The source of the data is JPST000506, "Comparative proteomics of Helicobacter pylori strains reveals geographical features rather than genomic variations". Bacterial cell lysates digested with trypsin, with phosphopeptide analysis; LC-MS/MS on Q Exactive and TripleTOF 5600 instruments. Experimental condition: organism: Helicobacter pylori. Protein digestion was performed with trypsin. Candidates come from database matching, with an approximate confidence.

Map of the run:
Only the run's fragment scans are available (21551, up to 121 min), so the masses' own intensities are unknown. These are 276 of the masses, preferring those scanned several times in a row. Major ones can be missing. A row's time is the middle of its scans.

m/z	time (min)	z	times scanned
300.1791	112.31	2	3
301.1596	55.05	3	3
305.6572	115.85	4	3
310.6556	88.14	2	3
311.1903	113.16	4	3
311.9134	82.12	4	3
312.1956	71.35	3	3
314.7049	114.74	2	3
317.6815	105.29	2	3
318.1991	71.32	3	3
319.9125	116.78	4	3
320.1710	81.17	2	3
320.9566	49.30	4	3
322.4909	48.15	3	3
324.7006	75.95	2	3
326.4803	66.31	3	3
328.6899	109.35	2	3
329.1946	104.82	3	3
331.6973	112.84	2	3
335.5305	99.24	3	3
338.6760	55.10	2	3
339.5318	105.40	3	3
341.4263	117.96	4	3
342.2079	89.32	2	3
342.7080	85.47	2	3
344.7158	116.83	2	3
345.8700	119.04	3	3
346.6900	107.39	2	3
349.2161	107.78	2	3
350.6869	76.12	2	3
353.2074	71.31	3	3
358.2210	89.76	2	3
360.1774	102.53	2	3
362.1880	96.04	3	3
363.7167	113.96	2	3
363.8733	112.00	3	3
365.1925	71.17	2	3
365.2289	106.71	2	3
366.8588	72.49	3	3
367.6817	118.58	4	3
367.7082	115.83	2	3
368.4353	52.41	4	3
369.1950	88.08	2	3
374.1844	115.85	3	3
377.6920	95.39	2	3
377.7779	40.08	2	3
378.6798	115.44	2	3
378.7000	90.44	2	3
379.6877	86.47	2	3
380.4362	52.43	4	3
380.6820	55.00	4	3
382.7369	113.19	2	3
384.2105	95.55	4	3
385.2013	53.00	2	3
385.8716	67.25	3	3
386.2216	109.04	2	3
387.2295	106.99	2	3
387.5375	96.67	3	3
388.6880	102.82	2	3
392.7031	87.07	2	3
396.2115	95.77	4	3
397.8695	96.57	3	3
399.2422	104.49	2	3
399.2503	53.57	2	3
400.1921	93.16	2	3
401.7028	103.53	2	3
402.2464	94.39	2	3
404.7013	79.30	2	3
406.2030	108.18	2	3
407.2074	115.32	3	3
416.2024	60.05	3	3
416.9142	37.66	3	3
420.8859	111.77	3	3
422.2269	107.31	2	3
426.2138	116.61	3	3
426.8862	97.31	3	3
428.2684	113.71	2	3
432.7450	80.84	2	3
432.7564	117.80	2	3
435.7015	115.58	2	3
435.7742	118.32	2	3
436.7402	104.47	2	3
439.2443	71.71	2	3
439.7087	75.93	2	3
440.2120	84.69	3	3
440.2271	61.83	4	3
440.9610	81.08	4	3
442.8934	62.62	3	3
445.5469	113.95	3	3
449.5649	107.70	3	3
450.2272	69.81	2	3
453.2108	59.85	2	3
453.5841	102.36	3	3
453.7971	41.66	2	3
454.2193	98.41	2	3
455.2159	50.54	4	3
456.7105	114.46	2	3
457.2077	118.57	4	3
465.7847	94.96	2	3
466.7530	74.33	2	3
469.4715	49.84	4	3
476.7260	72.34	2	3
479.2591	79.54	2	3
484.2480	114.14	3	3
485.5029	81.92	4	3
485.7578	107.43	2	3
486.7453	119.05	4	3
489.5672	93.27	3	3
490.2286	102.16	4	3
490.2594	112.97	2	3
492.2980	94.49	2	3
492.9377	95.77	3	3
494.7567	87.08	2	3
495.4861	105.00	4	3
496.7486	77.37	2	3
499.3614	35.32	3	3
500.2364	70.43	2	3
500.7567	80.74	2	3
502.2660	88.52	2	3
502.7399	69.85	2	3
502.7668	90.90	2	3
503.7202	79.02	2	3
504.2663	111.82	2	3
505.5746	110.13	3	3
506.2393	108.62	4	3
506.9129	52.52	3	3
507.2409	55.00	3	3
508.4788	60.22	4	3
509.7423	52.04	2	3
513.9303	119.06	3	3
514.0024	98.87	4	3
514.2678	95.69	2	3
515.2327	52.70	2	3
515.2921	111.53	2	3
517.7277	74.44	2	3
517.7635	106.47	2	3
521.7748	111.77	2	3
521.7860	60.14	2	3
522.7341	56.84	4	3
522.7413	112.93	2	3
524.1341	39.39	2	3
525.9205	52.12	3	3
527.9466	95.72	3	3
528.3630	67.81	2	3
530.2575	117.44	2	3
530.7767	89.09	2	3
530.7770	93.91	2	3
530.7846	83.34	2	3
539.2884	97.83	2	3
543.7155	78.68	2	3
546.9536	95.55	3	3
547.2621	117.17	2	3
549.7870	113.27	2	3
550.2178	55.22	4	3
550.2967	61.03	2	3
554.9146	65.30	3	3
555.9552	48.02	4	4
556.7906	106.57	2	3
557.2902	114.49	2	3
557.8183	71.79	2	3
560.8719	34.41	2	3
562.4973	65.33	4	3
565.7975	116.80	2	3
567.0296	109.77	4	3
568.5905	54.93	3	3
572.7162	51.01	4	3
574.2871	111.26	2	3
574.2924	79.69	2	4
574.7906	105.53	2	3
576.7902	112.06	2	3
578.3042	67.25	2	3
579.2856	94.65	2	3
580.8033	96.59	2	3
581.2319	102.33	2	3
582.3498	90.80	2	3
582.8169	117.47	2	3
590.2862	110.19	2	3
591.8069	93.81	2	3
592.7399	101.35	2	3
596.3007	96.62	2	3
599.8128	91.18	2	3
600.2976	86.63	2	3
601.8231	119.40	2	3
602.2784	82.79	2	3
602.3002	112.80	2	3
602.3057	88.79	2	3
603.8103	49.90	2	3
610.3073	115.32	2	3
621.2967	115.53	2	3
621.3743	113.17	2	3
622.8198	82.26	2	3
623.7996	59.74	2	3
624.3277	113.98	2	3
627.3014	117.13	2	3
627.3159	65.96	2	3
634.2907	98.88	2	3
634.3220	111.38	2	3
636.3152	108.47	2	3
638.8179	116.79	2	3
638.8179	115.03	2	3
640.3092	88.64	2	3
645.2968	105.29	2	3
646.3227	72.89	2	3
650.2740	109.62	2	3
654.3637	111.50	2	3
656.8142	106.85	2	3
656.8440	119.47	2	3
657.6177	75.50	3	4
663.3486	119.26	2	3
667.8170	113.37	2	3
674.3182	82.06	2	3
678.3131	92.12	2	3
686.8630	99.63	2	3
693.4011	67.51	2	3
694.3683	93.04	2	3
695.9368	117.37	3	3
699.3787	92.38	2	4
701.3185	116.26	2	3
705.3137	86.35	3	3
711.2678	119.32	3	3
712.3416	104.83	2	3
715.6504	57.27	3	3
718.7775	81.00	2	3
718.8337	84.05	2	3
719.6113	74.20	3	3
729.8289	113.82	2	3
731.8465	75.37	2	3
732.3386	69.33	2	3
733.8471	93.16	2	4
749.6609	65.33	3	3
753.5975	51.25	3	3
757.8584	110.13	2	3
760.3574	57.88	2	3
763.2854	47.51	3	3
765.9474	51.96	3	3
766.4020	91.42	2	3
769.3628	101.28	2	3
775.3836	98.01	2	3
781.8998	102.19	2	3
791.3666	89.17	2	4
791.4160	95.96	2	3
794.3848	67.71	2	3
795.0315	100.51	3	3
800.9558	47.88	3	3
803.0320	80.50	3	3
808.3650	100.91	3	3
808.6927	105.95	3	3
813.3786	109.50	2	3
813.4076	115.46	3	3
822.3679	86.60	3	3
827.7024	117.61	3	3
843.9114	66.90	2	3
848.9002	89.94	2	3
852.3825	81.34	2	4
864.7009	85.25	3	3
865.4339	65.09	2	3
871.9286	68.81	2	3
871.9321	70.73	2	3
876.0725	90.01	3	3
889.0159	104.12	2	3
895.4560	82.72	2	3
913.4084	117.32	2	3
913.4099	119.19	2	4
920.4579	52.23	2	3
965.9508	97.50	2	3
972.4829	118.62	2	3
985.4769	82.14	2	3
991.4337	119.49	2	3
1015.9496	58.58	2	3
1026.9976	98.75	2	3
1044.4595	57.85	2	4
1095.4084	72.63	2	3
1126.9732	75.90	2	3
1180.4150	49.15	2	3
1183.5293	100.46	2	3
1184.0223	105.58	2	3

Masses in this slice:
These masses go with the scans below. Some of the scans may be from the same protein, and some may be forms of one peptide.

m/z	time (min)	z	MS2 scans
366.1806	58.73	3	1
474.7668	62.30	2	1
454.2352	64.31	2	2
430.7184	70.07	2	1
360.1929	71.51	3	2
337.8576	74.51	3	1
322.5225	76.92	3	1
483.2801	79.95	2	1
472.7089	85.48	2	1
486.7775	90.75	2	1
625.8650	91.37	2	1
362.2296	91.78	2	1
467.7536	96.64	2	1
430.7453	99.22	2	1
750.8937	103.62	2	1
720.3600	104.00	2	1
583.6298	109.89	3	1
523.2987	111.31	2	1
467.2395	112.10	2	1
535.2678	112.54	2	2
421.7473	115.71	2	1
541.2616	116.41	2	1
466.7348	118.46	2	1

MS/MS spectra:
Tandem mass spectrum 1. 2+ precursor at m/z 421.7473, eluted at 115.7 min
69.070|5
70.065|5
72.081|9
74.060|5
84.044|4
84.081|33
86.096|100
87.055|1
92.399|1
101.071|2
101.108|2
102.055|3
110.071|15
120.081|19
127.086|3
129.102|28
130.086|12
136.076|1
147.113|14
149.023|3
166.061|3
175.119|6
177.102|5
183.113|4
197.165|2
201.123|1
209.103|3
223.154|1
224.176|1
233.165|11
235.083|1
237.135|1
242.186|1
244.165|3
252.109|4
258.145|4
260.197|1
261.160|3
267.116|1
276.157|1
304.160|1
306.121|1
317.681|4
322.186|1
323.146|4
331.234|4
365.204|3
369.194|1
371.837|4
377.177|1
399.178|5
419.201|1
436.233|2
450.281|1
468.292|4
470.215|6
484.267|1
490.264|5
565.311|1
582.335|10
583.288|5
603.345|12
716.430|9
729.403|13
What each peak is: y1 +K = 147.113 | y2 +L = 260.197 | y3 +A = 331.234 | y4 +H = 468.292 | y5 +N = 582.335 | y6 +F = 729.403 | y6++ = 365.204 | b2 +IF = 261.160 | y1-H2O = 129.102 | y1-NH3 = 130.086 | y2-H2O = 242.186 | y4-H2O = 450.281 | y5-NH3 = 565.311 | a2 = 233.165 | int HA = 209.103 | int NH = 252.109 | int HAL = 322.186 | int NHA = 323.146 | int FNH = 399.178 | int NHAL = 436.233 | int FNHA = 470.215 | immonium K-NH3 = 84.081 | immonium L/I = 86.096 | immonium N = 87.055 | immonium K = 101.108 | immonium H = 110.071 | immonium F = 120.081
Assignment: IFNHALK (confidence 99%)

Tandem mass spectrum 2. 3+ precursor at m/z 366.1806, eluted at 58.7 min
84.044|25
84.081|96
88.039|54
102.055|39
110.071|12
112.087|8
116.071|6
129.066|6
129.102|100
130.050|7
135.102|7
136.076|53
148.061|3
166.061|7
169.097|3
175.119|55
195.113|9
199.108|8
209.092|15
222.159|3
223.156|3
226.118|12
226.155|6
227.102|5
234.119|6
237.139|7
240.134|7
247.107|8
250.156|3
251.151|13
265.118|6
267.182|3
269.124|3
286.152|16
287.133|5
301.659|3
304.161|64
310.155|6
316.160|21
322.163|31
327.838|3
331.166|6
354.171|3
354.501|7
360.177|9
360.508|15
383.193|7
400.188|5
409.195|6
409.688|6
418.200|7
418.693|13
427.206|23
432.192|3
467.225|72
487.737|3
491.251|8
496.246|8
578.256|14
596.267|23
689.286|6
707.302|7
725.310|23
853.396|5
What each peak is: y1 +R = 175.119 | y2 +E = 304.161 | y3 +Y = 467.225 | y3++ = 234.119 | y4 +E = 596.267 | y5 +E = 725.310 | y6 +K = 853.396 | y6++ = 427.206 | y7++ +K = 491.251 | y7+++ = 327.838 | y2-H2O = 286.152 | y2-NH3 = 287.133 | y4-H2O = 578.256 | y5-H2O = 707.302 | y6-H2O++ = 418.200 | y6-NH3++ = 418.693 | b2-H2O = 226.118 | b2-NH3 = 227.102 | a1 = 88.039 | precursor-H2O+++ = 360.177 | precursor-NH3+++ = 360.508 | immonium E-H2O = 84.044 | immonium K-NH3 = 84.081 | immonium E = 102.055 | immonium R-NH3 = 112.087 | immonium Y = 136.076
Assignment: DKKEEYER (confidence 99%)

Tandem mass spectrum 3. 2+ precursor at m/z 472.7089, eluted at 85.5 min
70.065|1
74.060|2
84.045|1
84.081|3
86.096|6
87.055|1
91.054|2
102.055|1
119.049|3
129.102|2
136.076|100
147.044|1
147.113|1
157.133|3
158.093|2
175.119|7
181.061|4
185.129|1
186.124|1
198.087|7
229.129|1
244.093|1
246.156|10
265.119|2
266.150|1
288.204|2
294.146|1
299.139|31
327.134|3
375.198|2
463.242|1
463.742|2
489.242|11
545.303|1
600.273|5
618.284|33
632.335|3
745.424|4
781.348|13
What each peak is: y1 +R = 175.119 | y2 +A = 246.156 | y3 +E = 375.198 | y4 +N = 489.242 | y5 +E = 618.284 | y6 +Y = 781.348 | b2 +YY = 327.134 | y1-NH3 = 158.093 | y2-NH3 = 229.129 | y5-H2O = 600.273 | a2 = 299.139 | int EN = 244.093 | immonium E-H2O = 84.045 | immonium N = 87.055 | immonium E = 102.055 | immonium Y = 136.076
Assignment: YYENEAR (confidence 99%)

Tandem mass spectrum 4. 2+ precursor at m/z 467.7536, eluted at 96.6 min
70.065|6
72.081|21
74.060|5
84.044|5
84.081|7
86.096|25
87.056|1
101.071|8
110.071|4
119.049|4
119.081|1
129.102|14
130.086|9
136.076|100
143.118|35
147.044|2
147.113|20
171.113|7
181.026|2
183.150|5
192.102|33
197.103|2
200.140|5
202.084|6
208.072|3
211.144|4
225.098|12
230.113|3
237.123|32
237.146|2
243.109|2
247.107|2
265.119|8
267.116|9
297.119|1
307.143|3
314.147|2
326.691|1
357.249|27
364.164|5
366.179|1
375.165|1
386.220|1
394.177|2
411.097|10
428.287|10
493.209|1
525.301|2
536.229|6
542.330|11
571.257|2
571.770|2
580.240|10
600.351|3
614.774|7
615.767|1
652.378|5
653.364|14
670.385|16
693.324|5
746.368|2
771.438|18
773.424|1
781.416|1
What each peak is: y1 +K = 147.113 | y3 +PI = 357.249 | y4 +A = 428.287 | y5 +N = 542.330 | y6 +Q = 670.385 | y7 +T = 771.438 | y7++ = 386.220 | b2 +YT = 265.119 | y1-H2O = 129.102 | y1-NH3 = 130.086 | y5-NH3 = 525.301 | y6-NH3 = 653.364 | b2-H2O = 247.107 | b3-H2O = 375.165 | a2 = 237.123 | int PI-CO = 183.150 | int PI = 211.144 | int TQ = 230.113 | int QN = 243.109 | int QNA = 314.147 | immonium P = 70.065 | immonium T = 74.060 | immonium Q-NH3 = 84.044 | immonium K-NH3 = 84.081 | immonium L/I = 86.096 | immonium N = 87.056 | immonium Q = 101.071 | immonium Y = 136.076
Assignment: YTQNAPIK (confidence 99%)

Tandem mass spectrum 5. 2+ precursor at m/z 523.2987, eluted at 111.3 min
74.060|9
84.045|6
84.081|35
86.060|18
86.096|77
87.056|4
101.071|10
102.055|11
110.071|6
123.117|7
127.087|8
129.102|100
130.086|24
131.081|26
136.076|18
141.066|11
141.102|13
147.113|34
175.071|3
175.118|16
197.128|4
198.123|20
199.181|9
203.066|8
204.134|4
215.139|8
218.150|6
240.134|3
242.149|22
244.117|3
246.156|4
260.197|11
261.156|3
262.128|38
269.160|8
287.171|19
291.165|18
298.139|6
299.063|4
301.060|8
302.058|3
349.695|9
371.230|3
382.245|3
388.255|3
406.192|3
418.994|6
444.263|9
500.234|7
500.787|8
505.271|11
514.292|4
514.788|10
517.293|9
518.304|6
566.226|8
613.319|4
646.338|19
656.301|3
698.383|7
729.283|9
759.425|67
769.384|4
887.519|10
What each peak is: y1 +K = 147.113 | y2 +L = 260.197 | y3 +Q = 388.255 | y4 +E = 517.293 | y5 +E = 646.338 | y6 +L = 759.425 | y7 +K = 887.519 | y7++ = 444.263 | b2 +(+57.02)-TK = 287.171 | y1-H2O = 129.102 | y1-NH3 = 130.086 | y3-NH3 = 371.230 | b2-H2O = 269.160 | b3-H2O = 382.245 | a1 = 131.081 | precursor-H2O++ = 514.292 | precursor-NH3++ = 514.788 | int LEEQ = 500.234 | immonium T = 74.060 | immonium E-H2O = 84.045 | immonium K-NH3 = 84.081 | immonium L/I = 86.096 | immonium Q = 101.071 | immonium E = 102.055
Assignment: (+57.02)-TKLEEQLK (confidence 85%)

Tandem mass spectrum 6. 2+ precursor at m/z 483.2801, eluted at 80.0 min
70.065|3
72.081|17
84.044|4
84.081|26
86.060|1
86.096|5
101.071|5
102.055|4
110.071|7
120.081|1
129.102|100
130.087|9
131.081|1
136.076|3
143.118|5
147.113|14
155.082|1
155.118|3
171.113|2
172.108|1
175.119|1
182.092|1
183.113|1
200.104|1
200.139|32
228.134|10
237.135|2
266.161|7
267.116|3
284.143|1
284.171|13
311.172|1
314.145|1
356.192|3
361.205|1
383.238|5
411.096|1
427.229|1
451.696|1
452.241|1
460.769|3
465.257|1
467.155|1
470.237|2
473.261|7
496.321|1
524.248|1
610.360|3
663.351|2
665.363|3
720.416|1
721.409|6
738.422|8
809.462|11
What each peak is: y1 +K = 147.113 | y2 +H = 284.171 | y3 +V = 383.238 | y4 +I = 496.321 | y5 +N = 610.360 | y6 +Q = 738.422 | y7 +A = 809.462 | b2 +(+57.02)-VA = 228.134 | b3 +Q = 356.192 | b4 +N = 470.237 | y1-NH3 = 130.087 | y2-H2O = 266.161 | y6-NH3 = 721.409 | y6-NH3++ = 361.205 | b6-NH3 = 665.363 | a1 = 129.102 | a2 = 200.139 | int AQ-CO = 172.108 | int AQ = 200.104 | int VH = 237.135 | int AQN = 314.145 | int AQNI = 427.229 | immonium V = 72.081 | immonium Q-NH3 = 84.044 | immonium K-NH3 = 84.081 | immonium L/I = 86.096 | immonium Q = 101.071 | immonium H = 110.071
Assignment: (+57.02)-VAQNIVHK (confidence 90%)

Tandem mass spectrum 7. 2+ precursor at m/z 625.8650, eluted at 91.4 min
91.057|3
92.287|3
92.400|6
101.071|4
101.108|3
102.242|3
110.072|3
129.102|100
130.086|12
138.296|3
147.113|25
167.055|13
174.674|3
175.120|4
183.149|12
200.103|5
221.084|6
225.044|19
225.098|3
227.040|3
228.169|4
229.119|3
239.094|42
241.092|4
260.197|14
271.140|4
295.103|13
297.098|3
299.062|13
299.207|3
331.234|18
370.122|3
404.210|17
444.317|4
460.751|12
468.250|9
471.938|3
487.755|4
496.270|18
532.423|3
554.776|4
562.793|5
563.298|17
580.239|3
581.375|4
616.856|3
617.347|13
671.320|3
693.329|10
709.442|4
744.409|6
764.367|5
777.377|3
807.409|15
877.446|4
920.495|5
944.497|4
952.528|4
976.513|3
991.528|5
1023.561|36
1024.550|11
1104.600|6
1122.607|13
What each peak is: y1 +K = 147.113 | y2 +L = 260.197 | y3 +A = 331.234 | y4 +I = 444.317 | y5 +H = 581.375 | y6 +Q = 709.442 | y8 +NE = 952.528 | y9 +A = 1023.561 | b2 +KV = 228.169 | b3 +A = 299.207 | b7 = 807.409 | b7++ = 404.210 | b8 +I = 920.495 | b8++ = 460.751 | b9 +A = 991.528 | b9++ = 496.270 | b10 +L = 1104.600 | y1-H2O = 129.102 | y1-NH3 = 130.086 | y8-NH3++ = 468.250 | b9-NH3++ = 487.755 | a1 = 101.108 | precursor-H2O++ = 616.856 | precursor-NH3++ = 617.347 | immonium Q = 101.071 | immonium H = 110.072
Assignment: KVANEQHIALK (confidence 99%)

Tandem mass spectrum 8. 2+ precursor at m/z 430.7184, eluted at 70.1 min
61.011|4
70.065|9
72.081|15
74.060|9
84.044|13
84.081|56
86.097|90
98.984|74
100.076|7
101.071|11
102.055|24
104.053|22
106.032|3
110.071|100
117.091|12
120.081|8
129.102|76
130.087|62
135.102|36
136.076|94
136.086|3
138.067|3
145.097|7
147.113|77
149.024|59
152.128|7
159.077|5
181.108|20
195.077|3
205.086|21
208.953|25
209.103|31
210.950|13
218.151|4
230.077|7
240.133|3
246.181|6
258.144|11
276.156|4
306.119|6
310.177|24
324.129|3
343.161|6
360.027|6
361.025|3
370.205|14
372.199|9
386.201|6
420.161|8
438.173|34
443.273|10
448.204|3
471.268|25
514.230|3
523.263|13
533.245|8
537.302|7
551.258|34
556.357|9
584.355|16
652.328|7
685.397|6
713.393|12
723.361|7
What each peak is: y1 +K = 147.113 | y2 +Y = 310.177 | y4 +NL = 537.302 | y5 +N(+0.98) = 652.328 | y6 +A = 723.361 | b2 +HA = 209.103 | b3 +N(+0.98) = 324.129 | b4 +N = 438.173 | b5 +L = 551.258 | y1-H2O = 129.102 | y1-NH3 = 130.087 | b3-H2O = 306.119 | b4-H2O = 420.161 | b5-H2O = 533.245 | a2 = 181.108 | a5 = 523.263 | int N(+0.98)N = 230.077 | int N(+0.98)NL = 343.161 | immonium K-NH3 = 84.081 | immonium L/I = 86.097 | immonium H = 110.071 | immonium Y = 136.076
Assignment: HAN(+0.98)NLYK (confidence 99%)

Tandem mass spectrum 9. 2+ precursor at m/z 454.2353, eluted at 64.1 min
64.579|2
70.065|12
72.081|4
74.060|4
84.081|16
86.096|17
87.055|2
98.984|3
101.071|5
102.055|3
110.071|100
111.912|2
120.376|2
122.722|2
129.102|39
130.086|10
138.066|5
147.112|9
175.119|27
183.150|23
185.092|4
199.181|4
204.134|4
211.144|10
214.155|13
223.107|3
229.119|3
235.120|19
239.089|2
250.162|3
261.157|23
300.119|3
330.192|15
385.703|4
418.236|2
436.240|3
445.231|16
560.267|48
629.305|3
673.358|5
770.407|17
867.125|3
What each peak is: y1 +K = 147.112 | y2 +G = 204.134 | y3 +G = 261.157 | y6 +PSD = 560.267 | y7 +L = 673.358 | y8 +P = 770.407 | y8++ = 385.703 | b2 +HP = 235.120 | y1-H2O = 129.102 | y1-NH3 = 130.086 | y5-H2O++ = 223.107 | b3-H2O = 330.192 | b6-H2O = 629.305 | precursor-H2O++ = 445.231 | int PL-CO = 183.150 | int PS = 185.092 | int PL = 211.144 | int PSD = 300.119 | immonium P = 70.065 | immonium K-NH3 = 84.081 | immonium L/I = 86.096 | immonium H = 110.071
Assignment: HPLPSDGGK (confidence 95%)

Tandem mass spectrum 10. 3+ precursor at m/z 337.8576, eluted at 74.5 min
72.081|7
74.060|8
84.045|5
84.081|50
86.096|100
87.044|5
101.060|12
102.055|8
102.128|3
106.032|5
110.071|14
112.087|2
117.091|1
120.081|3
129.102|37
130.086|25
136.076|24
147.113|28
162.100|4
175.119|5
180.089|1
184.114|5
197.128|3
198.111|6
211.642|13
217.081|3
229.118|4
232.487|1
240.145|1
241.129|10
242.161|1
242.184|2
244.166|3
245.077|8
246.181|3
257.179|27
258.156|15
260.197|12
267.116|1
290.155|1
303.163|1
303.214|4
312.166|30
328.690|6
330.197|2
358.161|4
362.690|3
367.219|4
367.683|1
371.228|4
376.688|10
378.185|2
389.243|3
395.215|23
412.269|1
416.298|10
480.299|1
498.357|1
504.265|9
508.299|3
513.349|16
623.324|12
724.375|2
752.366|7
What each peak is: y1 +K = 147.113 | y1++ = 74.060 | y2 +I = 260.197 | y3 +E = 389.243 | y4 +D = 504.265 | b2 +TR = 258.156 | b3 +H = 395.215 | b3++ = 198.111 | b4 +I = 508.299 | b5 +D = 623.324 | b5++ = 312.166 | b6 +E = 752.366 | b6++ = 376.688 | y1-H2O = 129.102 | y1-NH3 = 130.086 | y3-H2O = 371.228 | b2-H2O = 240.145 | b2-NH3 = 241.129 | b3-NH3 = 378.185 | b5-H2O++ = 303.163 | b6-H2O++ = 367.683 | a3 = 367.219 | a6 = 724.375 | int DE-CO = 217.081 | int ID = 229.118 | int DE = 245.077 | int IDE = 358.161 | immonium E-H2O = 84.045 | immonium K-NH3 = 84.081 | immonium L/I = 86.096 | immonium E = 102.055 | immonium H = 110.071 | immonium R-NH3 = 112.087
Assignment: TRHIDEIK (confidence 99%)

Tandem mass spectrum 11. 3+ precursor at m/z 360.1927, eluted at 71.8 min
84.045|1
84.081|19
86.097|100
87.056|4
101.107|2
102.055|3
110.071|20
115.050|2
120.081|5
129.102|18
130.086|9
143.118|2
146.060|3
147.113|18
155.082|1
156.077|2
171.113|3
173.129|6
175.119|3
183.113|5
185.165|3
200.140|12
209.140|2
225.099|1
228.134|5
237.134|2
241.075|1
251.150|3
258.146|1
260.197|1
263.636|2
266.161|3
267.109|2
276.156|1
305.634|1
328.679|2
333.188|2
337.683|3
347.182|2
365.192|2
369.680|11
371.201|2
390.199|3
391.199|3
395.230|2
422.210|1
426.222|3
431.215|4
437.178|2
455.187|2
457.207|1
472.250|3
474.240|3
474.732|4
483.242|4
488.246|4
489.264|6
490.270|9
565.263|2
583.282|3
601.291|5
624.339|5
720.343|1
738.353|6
What each peak is: y1 +K = 147.113 | y3 +SH = 371.201 | y4 +T = 472.250 | y5 +E = 601.291 | y6 +H = 738.353 | y6++ = 369.680 | y7++ +L = 426.222 | y8++ +N = 483.242 | b2 +IN = 228.134 | y1-H2O = 129.102 | y1-NH3 = 130.086 | y2-H2O = 266.161 | y5-H2O = 583.282 | y6-H2O = 720.343 | y8-H2O++ = 474.240 | y8-NH3++ = 474.732 | a2 = 200.140 | int SH = 225.099 | int LH = 251.150 | int HE = 267.109 | int NLH = 365.192 | int HETS = 455.187 | immonium E-H2O = 84.045 | immonium K-NH3 = 84.081 | immonium L/I = 86.097 | immonium N = 87.056 | immonium K = 101.107 | immonium E = 102.055 | immonium H = 110.071
Assignment: INLHETSHK (confidence 99%)

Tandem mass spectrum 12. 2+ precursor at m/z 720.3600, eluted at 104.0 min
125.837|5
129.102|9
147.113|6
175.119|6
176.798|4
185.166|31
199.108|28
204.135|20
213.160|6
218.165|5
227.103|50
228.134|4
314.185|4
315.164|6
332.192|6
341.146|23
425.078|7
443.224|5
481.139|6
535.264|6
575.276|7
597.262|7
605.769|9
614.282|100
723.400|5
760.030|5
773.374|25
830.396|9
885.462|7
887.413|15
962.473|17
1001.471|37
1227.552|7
What each peak is: y1 +K(+57.02) = 204.135 | y2 +Q = 332.192 | y4 +NE = 575.276 | y6 +PT = 773.374 | y7 +G = 830.396 | y8 +G = 887.413 | y9 +N = 1001.471 | y11 +PE = 1227.552 | y11++ = 614.282 | b2 +LV = 213.160 | y2-NH3 = 315.164 | y3-H2O = 443.224 | y11-NH3++ = 605.769 | b10-NH3 = 962.473 | a2 = 185.166 | int PT = 199.108 | int PE = 227.103 | int PEN = 341.146
Assignment: LVPENGGPTNEQK(+57.02) (confidence 55%)

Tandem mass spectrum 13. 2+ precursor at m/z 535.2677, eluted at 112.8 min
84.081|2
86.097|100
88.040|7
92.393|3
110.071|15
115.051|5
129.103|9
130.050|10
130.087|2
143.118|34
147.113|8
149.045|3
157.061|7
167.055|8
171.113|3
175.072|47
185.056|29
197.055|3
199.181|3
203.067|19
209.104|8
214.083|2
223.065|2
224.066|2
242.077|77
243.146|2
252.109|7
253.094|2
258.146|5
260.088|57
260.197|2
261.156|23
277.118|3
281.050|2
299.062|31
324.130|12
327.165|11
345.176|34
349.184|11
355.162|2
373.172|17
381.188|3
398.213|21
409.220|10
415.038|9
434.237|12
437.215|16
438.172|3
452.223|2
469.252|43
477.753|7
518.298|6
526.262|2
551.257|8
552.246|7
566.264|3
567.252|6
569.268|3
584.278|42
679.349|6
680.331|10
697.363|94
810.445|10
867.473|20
What each peak is: y1 +K = 147.113 | y2 +N = 261.156 | y3 +H = 398.213 | y4 +A = 469.252 | y5 +D = 584.278 | y6 +L = 697.363 | y6++ = 349.184 | y7 +I = 810.445 | y8 +G = 867.473 | y8++ = 434.237 | y9++ +S = 477.753 | b2 +DS = 203.067 | b3 +G = 260.088 | b4 +I = 373.172 | y1-H2O = 129.103 | y1-NH3 = 130.087 | y2-H2O = 243.146 | y3-NH3 = 381.188 | y4-NH3 = 452.223 | y5-H2O = 566.264 | y5-NH3 = 567.252 | y6-H2O = 679.349 | y6-NH3 = 680.331 | b2-H2O = 185.056 | b3-H2O = 242.077 | b4-H2O = 355.162 | a1 = 88.040 | a2 = 175.072 | a4 = 345.176 | precursor-H2O++ = 526.262 | int GI-CO = 143.118 | int GI = 171.113 | int AH = 209.104 | int HN = 252.109 | int SGI = 258.146 | int DAH = 324.130 | int LDAH = 437.215 | int DAHN = 438.172 | immonium K-NH3 = 84.081 | immonium L/I = 86.097 | immonium H = 110.071
Assignment: DSGILDAHNK (confidence 99%)

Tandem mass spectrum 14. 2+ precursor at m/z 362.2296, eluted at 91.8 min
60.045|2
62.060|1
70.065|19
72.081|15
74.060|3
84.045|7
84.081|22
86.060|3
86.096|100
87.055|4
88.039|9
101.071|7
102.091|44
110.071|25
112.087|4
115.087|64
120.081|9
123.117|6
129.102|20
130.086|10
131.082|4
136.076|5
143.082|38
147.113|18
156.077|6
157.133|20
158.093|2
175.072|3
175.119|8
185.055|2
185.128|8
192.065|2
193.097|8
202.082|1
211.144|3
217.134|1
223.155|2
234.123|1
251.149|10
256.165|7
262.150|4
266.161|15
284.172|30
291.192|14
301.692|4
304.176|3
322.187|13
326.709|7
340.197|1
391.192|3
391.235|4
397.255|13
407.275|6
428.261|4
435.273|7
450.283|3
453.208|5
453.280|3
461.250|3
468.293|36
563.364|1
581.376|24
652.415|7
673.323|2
What each peak is: y1 +K = 147.113 | y2 +H = 284.172 | y3 +L = 397.255 | y4 +A = 468.293 | y5 +L = 581.376 | y5++ = 291.192 | y6 +A = 652.415 | y6++ = 326.709 | b2 +AA = 143.082 | b3 +L = 256.165 | y1-H2O = 129.102 | y1-NH3 = 130.086 | y2-H2O = 266.161 | y4-H2O = 450.283 | a2 = 115.087 | int AL-CO = 157.133 | int AL = 185.128 | int LH-CO = 223.155 | int LH = 251.149 | int ALH = 322.187 | int LALH = 435.273 | immonium K-NH3 = 84.081 | immonium L/I = 86.096 | immonium H = 110.071
Assignment: AALALHK (confidence 99%)

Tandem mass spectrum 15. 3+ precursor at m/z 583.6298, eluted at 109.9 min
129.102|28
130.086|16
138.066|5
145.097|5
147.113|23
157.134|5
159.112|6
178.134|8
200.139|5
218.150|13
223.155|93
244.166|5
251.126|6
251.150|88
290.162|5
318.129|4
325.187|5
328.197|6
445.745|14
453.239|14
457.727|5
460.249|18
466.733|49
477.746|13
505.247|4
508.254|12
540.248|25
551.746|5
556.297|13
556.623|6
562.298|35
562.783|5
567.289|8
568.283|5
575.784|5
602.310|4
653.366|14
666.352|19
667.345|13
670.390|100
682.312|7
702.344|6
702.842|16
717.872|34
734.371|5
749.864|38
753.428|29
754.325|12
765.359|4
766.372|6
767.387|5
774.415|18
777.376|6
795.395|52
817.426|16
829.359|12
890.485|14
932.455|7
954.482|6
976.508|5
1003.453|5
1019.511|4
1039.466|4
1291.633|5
What each peak is: y1 +K = 147.113 | y2 +A = 218.150 | y4 +NQ = 460.249 | y6 +PL = 670.390 | y7 +M(+15.99) = 817.426 | y8 +H = 954.482 | y8++ = 477.746 | y13++ = 749.864 | b2 +HL = 251.150 | b5 +TSQ = 567.289 | b6 +V = 666.352 | b7 +E = 795.395 | b8 +H = 932.455 | b8++ = 466.733 | b9++ +M(+15.99) = 540.248 | b12++ +PLN = 702.344 | b13++ +Q = 766.372 | y1-H2O = 129.102 | y1-NH3 = 130.086 | y2-H2O = 200.139 | y3-H2O = 328.197 | y6-NH3 = 653.366 | y7-CH4SO = 753.428 | y8-CH4SO = 890.485 | y8-CH4SO++ = 445.745 | y13-CH4SO++ = 717.872 | b7-H2O = 777.376 | b8-H2O++ = 457.727 | a2 = 223.155 | precursor-CH4SO+++ = 562.298 | int PLN = 325.187
Assignment: HLTSQVEHM(+15.99)PLNQAK (confidence 99%)

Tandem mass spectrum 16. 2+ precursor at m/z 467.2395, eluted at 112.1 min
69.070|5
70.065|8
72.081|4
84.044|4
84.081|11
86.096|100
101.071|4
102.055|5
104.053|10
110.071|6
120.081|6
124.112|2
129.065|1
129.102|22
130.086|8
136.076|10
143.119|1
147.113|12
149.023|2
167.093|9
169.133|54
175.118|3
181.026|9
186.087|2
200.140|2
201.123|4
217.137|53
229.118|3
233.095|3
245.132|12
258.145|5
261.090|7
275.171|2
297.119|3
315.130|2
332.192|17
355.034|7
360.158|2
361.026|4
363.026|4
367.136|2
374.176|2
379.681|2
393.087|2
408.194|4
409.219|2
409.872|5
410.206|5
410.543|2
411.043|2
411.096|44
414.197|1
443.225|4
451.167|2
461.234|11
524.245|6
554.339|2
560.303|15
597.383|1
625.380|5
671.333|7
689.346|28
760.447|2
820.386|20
What each peak is: y1 +K = 147.113 | y2 +Q = 275.171 | y3 +G = 332.192 | y4 +E = 461.234 | y5 +V = 560.303 | y6 +E = 689.346 | y7 +M = 820.386 | b2 +IM = 245.132 | b3 +E = 374.176 | y1-H2O = 129.102 | y1-NH3 = 130.086 | y2-NH3 = 258.145 | y4-H2O = 443.225 | y6-H2O = 671.333 | a2 = 217.137 | int GQ = 186.087 | int EV-CO = 201.123 | int EV = 229.118 | int ME-CO = 233.095 | int ME = 261.090 | int EGQ-H2O = 297.119 | int EGQ = 315.130 | int MEV = 360.158 | int VEGQ = 414.197 | immonium V = 72.081 | immonium E-H2O = 84.044 | immonium K-NH3 = 84.081 | immonium L/I = 86.096 | immonium Q = 101.071 | immonium E = 102.055 | immonium M = 104.053
Assignment: IMEVEGQK (confidence 99%)

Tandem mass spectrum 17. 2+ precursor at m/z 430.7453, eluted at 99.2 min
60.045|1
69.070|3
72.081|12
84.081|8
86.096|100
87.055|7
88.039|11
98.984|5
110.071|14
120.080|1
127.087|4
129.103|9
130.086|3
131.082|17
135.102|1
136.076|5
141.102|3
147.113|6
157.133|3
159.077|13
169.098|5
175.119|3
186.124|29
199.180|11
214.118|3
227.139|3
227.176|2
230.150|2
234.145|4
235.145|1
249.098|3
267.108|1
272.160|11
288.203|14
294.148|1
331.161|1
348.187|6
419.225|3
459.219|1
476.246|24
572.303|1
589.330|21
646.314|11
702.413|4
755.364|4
What each peak is: y1 +K = 147.113 | y2 +S = 234.145 | y3 +N = 348.187 | y4 +A = 419.225 | y5 +G = 476.246 | y6 +L = 589.330 | y7 +I = 702.413 | b2 +SA = 159.077 | b3 +I = 272.160 | y1-H2O = 129.103 | y1-NH3 = 130.086 | y3-NH3 = 331.161 | y5-NH3 = 459.219 | y6-NH3 = 572.303 | a1 = 60.045 | a2 = 131.082 | int IL-CO = 199.180 | int IL = 227.176 | immonium K-NH3 = 84.081 | immonium L/I = 86.096 | immonium N = 87.055
Assignment: SAILGANSK (confidence 99%)

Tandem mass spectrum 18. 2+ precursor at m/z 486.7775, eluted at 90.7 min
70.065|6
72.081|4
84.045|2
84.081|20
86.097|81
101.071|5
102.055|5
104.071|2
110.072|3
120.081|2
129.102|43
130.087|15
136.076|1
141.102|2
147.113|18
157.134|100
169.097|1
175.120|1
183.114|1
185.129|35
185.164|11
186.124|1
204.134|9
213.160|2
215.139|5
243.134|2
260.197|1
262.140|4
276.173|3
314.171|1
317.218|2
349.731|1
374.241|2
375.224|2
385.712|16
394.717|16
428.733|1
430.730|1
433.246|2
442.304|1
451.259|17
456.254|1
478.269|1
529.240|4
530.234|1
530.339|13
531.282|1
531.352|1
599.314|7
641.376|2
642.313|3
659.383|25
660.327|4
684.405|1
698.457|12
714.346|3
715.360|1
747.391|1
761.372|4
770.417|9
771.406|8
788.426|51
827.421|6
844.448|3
What each peak is: y1 +K = 147.113 | y2 +L = 260.197 | y4 +NR = 530.339 | y5 +E = 659.383 | y6 +E = 788.426 | y6++ = 394.717 | y7++ +L = 451.259 | b2 +AL = 185.129 | b3 +E = 314.171 | y1-H2O = 129.102 | y1-NH3 = 130.087 | y5-H2O = 641.376 | y6-H2O = 770.417 | y6-NH3 = 771.406 | y6-H2O++ = 385.712 | a2 = 157.134 | precursor-NH3++ = 478.269 | int LE-CO = 215.139 | int LE = 243.134 | int EENR = 529.240 | immonium E-H2O = 84.045 | immonium K-NH3 = 84.081 | immonium L/I = 86.097 | immonium E = 102.055
Assignment: ALEENRLK (confidence 95%)

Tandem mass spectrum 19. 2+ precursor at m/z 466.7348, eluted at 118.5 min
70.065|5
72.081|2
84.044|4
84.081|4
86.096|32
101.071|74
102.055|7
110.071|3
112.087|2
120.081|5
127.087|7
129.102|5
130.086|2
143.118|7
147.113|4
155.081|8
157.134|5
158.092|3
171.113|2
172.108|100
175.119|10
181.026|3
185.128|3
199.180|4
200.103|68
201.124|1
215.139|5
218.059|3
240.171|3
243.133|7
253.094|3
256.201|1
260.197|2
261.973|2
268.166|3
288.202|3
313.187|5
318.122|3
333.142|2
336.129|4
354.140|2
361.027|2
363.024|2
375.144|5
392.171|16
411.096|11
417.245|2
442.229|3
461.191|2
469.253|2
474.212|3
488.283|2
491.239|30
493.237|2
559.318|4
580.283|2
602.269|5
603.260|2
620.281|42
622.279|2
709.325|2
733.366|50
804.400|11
What each peak is: y1 +R = 175.119 | y3 +GC(+57.02) = 392.171 | y4 +V = 491.239 | y5 +E = 620.281 | y6 +I = 733.366 | y7 +A = 804.400 | b2 +(+57.02)-AA = 200.103 | b3 +I = 313.187 | b4 +E = 442.229 | y1-NH3 = 158.092 | y2-NH3 = 318.122 | y3-NH3 = 375.144 | y4-NH3 = 474.212 | y5-H2O = 602.269 | y5-NH3 = 603.260 | a1 = 101.071 | a2 = 172.108 | int AI-CO = 157.134 | int AI = 185.128 | int IE-CO = 215.139 | int GC(+57.02) = 218.059 | int IE = 243.133 | immonium V = 72.081 | immonium E-H2O = 84.044 | immonium L/I = 86.096 | immonium E = 102.055 | immonium R-NH3 = 112.087
Assignment: (+57.02)-AAIEVGC(+57.02)R (confidence 90%)

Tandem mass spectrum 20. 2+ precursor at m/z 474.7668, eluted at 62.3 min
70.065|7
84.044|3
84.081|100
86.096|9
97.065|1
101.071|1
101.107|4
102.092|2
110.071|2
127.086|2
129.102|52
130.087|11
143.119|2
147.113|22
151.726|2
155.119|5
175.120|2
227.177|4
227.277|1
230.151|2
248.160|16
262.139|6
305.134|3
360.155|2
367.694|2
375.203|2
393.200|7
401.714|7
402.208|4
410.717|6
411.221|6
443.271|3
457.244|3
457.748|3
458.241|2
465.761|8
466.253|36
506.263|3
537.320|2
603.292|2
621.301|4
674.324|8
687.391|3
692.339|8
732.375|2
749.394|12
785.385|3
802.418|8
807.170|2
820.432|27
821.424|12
What each peak is: y1 +K = 147.113 | y2 +D = 262.139 | y4 +PF = 506.263 | y6 +SR = 749.394 | y6++ = 375.203 | y7 +A = 820.432 | y7++ = 410.717 | b4 = 443.271 | b6 +PF = 687.391 | b7 +D = 802.418 | b7++ = 401.714 | y1-H2O = 129.102 | y1-NH3 = 130.087 | y6-NH3 = 732.375 | y7-NH3++ = 402.208 | b7-NH3 = 785.385 | b7-NH3++ = 393.200 | a1 = 101.107 | precursor-H2O++ = 465.761 | precursor-NH3++ = 466.253 | int PFD = 360.155 | immonium P = 70.065 | immonium K-NH3 = 84.081
Assignment: KASRPFDK (confidence 95%)

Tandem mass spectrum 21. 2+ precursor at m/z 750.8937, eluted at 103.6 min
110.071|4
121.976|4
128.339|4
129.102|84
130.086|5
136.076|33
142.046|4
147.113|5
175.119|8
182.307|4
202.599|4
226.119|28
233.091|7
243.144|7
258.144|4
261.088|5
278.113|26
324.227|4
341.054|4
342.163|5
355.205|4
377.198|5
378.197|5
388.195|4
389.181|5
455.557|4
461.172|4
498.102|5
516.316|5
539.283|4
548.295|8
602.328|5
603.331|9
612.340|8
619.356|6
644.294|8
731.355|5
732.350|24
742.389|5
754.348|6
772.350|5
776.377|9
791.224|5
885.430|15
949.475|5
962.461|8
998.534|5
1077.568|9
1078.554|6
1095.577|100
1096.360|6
What each peak is: y1 +K = 147.113 | y3 +AH = 355.205 | y6 +SSD = 644.294 | y7 +Q = 772.350 | y8 +I = 885.430 | y9 +L = 998.534 | y10 +P = 1095.577 | y10++ = 548.295 | y11++ +K = 612.340 | b2 +YN = 278.113 | y1-H2O = 129.102 | y1-NH3 = 130.086 | y7-H2O = 754.348 | y10-H2O = 1077.568 | y10-NH3 = 1078.554 | y10-H2O++ = 539.283 | y11-H2O++ = 603.331 | b2-NH3 = 261.088 | b3-H2O = 388.195 | b3-NH3 = 389.181 | precursor-NH3++ = 742.389 | int NK = 243.144 | int PLI = 324.227 | immonium H = 110.071 | immonium Y = 136.076
Assignment: YNKPLIQSSDAHK (confidence 50%); alternatively YNKPLLQSSDAHK (confidence 50%)

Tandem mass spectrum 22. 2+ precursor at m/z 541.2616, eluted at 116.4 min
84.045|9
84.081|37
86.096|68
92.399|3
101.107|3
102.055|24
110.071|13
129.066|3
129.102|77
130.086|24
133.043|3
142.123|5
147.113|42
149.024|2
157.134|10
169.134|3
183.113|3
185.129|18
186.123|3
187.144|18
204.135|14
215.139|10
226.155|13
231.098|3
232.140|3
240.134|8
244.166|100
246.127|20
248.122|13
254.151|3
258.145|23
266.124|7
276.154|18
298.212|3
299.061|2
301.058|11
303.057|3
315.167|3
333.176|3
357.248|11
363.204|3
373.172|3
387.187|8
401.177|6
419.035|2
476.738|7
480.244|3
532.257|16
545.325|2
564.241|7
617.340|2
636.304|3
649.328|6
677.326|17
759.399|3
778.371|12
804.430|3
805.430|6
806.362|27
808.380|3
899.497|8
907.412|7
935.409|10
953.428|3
What each peak is: y1 +K = 147.113 | y2 +E = 276.154 | y7++ = 476.738 | b3 +ERD = 401.177 | b4 +Y = 564.241 | b5 +L = 677.326 | b6 +E = 806.362 | b7 +E = 935.409 | y1-H2O = 129.102 | y1-NH3 = 130.086 | y2-H2O = 258.145 | y3-H2O = 387.187 | a1 = 102.055 | a5 = 649.328 | a6 = 778.371 | a7 = 907.412 | precursor-H2O++ = 532.257 | immonium E-H2O = 84.045 | immonium K-NH3 = 84.081 | immonium L/I = 86.096 | immonium K = 101.107
Assignment: ERDYLEEK (confidence 98%)

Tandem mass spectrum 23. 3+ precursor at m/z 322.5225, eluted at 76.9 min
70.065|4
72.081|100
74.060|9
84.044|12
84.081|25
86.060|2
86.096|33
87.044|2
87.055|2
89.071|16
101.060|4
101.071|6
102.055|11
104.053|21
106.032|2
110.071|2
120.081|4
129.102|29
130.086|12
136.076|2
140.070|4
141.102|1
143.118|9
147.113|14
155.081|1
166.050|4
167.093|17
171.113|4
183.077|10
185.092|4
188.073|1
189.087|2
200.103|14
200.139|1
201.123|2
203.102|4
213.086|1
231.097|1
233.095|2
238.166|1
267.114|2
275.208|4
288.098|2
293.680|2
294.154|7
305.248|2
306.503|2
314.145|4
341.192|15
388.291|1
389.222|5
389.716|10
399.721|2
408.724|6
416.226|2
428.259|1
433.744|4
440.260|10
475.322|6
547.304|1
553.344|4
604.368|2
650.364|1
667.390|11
What each peak is: y1 +K = 147.113 | y1++ = 74.060 | y2 +H(+57.02) = 341.192 | y3 +V = 440.260 | y4 +I = 553.344 | y5 +N = 667.390 | y7++ +AQ = 433.744 | b2 +VA = 171.113 | y1-H2O = 129.102 | y1-NH3 = 130.086 | y5-NH3 = 650.364 | y6-NH3++ = 389.716 | a2 = 143.118 | int AQ = 200.103 | int VH(+57.02) = 294.154 | int AQN = 314.145 | immonium V = 72.081 | immonium Q-NH3 = 84.044 | immonium K-NH3 = 84.081 | immonium L/I = 86.096 | immonium N = 87.055 | immonium Q = 101.071 | immonium H = 110.071
Assignment: VAQNIVH(+57.02)K (confidence 90%)

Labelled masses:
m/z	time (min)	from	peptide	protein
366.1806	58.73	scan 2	DKKEEYER	D-2-hydroxyacid dehydrogenase (A0AB74KMP9)
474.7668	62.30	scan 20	KASRPFDK	3-oxoacyl-[acyl-carrier-protein] synthase 2 (A0AB37UZL3)
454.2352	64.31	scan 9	HPLPSDGGK	der
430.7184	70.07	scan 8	HAN(+0.98)NLYK	dapD
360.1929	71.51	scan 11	INLHETSHK	Flagellar biosynthesis anti-sigma factor FlgM (A0A1V3AU39)
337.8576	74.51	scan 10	TRHIDEIK	a variant or close relative of der
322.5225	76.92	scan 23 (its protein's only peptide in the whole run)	VAQNIVH(+57.02)K	Tumor necrosis factor alpha-inducing protein (A0A024C515) (rests on one peptide)
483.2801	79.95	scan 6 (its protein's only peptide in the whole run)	(+57.02)-VAQNIVHK	Tumor necrosis factor alpha-inducing protein (A0A024C515) (rests on one peptide)
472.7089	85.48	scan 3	YYENEAR	secF
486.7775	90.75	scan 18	ALEENRLK	dapD
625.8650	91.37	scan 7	KVANEQHIALK	mtnN
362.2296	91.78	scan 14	AALALHK	Glyceraldehyde-3-phosphate dehydrogenase (A0ABD6QV55)
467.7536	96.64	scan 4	YTQNAPIK	secF
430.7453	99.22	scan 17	SAILGANSK	Quinolinate synthase (A0A6F8EMQ2)
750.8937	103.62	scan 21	YNKPLIQSSDAHK (I or L uncertain)	ATPase (A0A4Y4X0K6)
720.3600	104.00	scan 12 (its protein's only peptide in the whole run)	LVPENGGPTNEQK(+57.02) (uncertain)	HP_0924 (or a close relative), if the peptide is right (rests on one peptide)
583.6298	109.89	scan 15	HLTSQVEHM(+15.99)PLNQAK	alaS
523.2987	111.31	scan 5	(+57.02)-TKLEEQLK	ATPase (A0A4Y4X0K6)
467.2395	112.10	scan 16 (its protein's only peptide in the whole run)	IMEVEGQK	Flagellar protein (A0AAW8XDM2) (rests on one peptide)
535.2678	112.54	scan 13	DSGILDAHNK	3-oxoacyl-[acyl-carrier-protein] synthase 2 (A0AB37UZL3)
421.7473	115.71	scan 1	IFNHALK	Quinolinate synthase (A0A6F8EMQ2)
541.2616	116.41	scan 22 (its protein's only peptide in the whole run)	ERDYLEEK	Helix-turn-helix domain-containing protein (A0A2T6VHI6) (rests on one peptide)
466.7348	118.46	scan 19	(+57.02)-AAIEVGC(+57.02)R	2-oxoglutarate synthase subunit alpha (A0A0K9MSJ2)

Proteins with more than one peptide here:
- Scans 1 and 17: 2 peptides of Quinolinate synthase (A0A6F8EMQ2). These scans cover residues 144-150 and 175-183 of its 336 residues.
- Scans 3 and 4: 2 peptides of Protein translocase subunit SecF (secF, Q9ZJ65). These scans cover residues 55-62 and 297-303 of its 323 residues.
- Scans 5 and 21: 2 peptides of ATPase (B0X69_03635, A0A4Y4X0K6). These scans cover residues 207-219 and 412-419 of its 848 residues.
- Scans 8 and 18: 2 peptides of 2,3,4,5-tetrahydropyridine-2,6-dicarboxylate N-succinyltransferase (dapD, O25343). These scans cover residues 118-125 and 358-364 of its 401 residues.
- Scans 9 and 10: 2 peptides of GTPase Der (der, O25505) or of its close relatives.
- Scans 13 and 20: 2 peptides of 3-oxoacyl-[acyl-carrier-protein] synthase 2 (EC547_02795, A0AB37UZL3). These scans cover residues 86-95 and 221-228 of its 412 residues.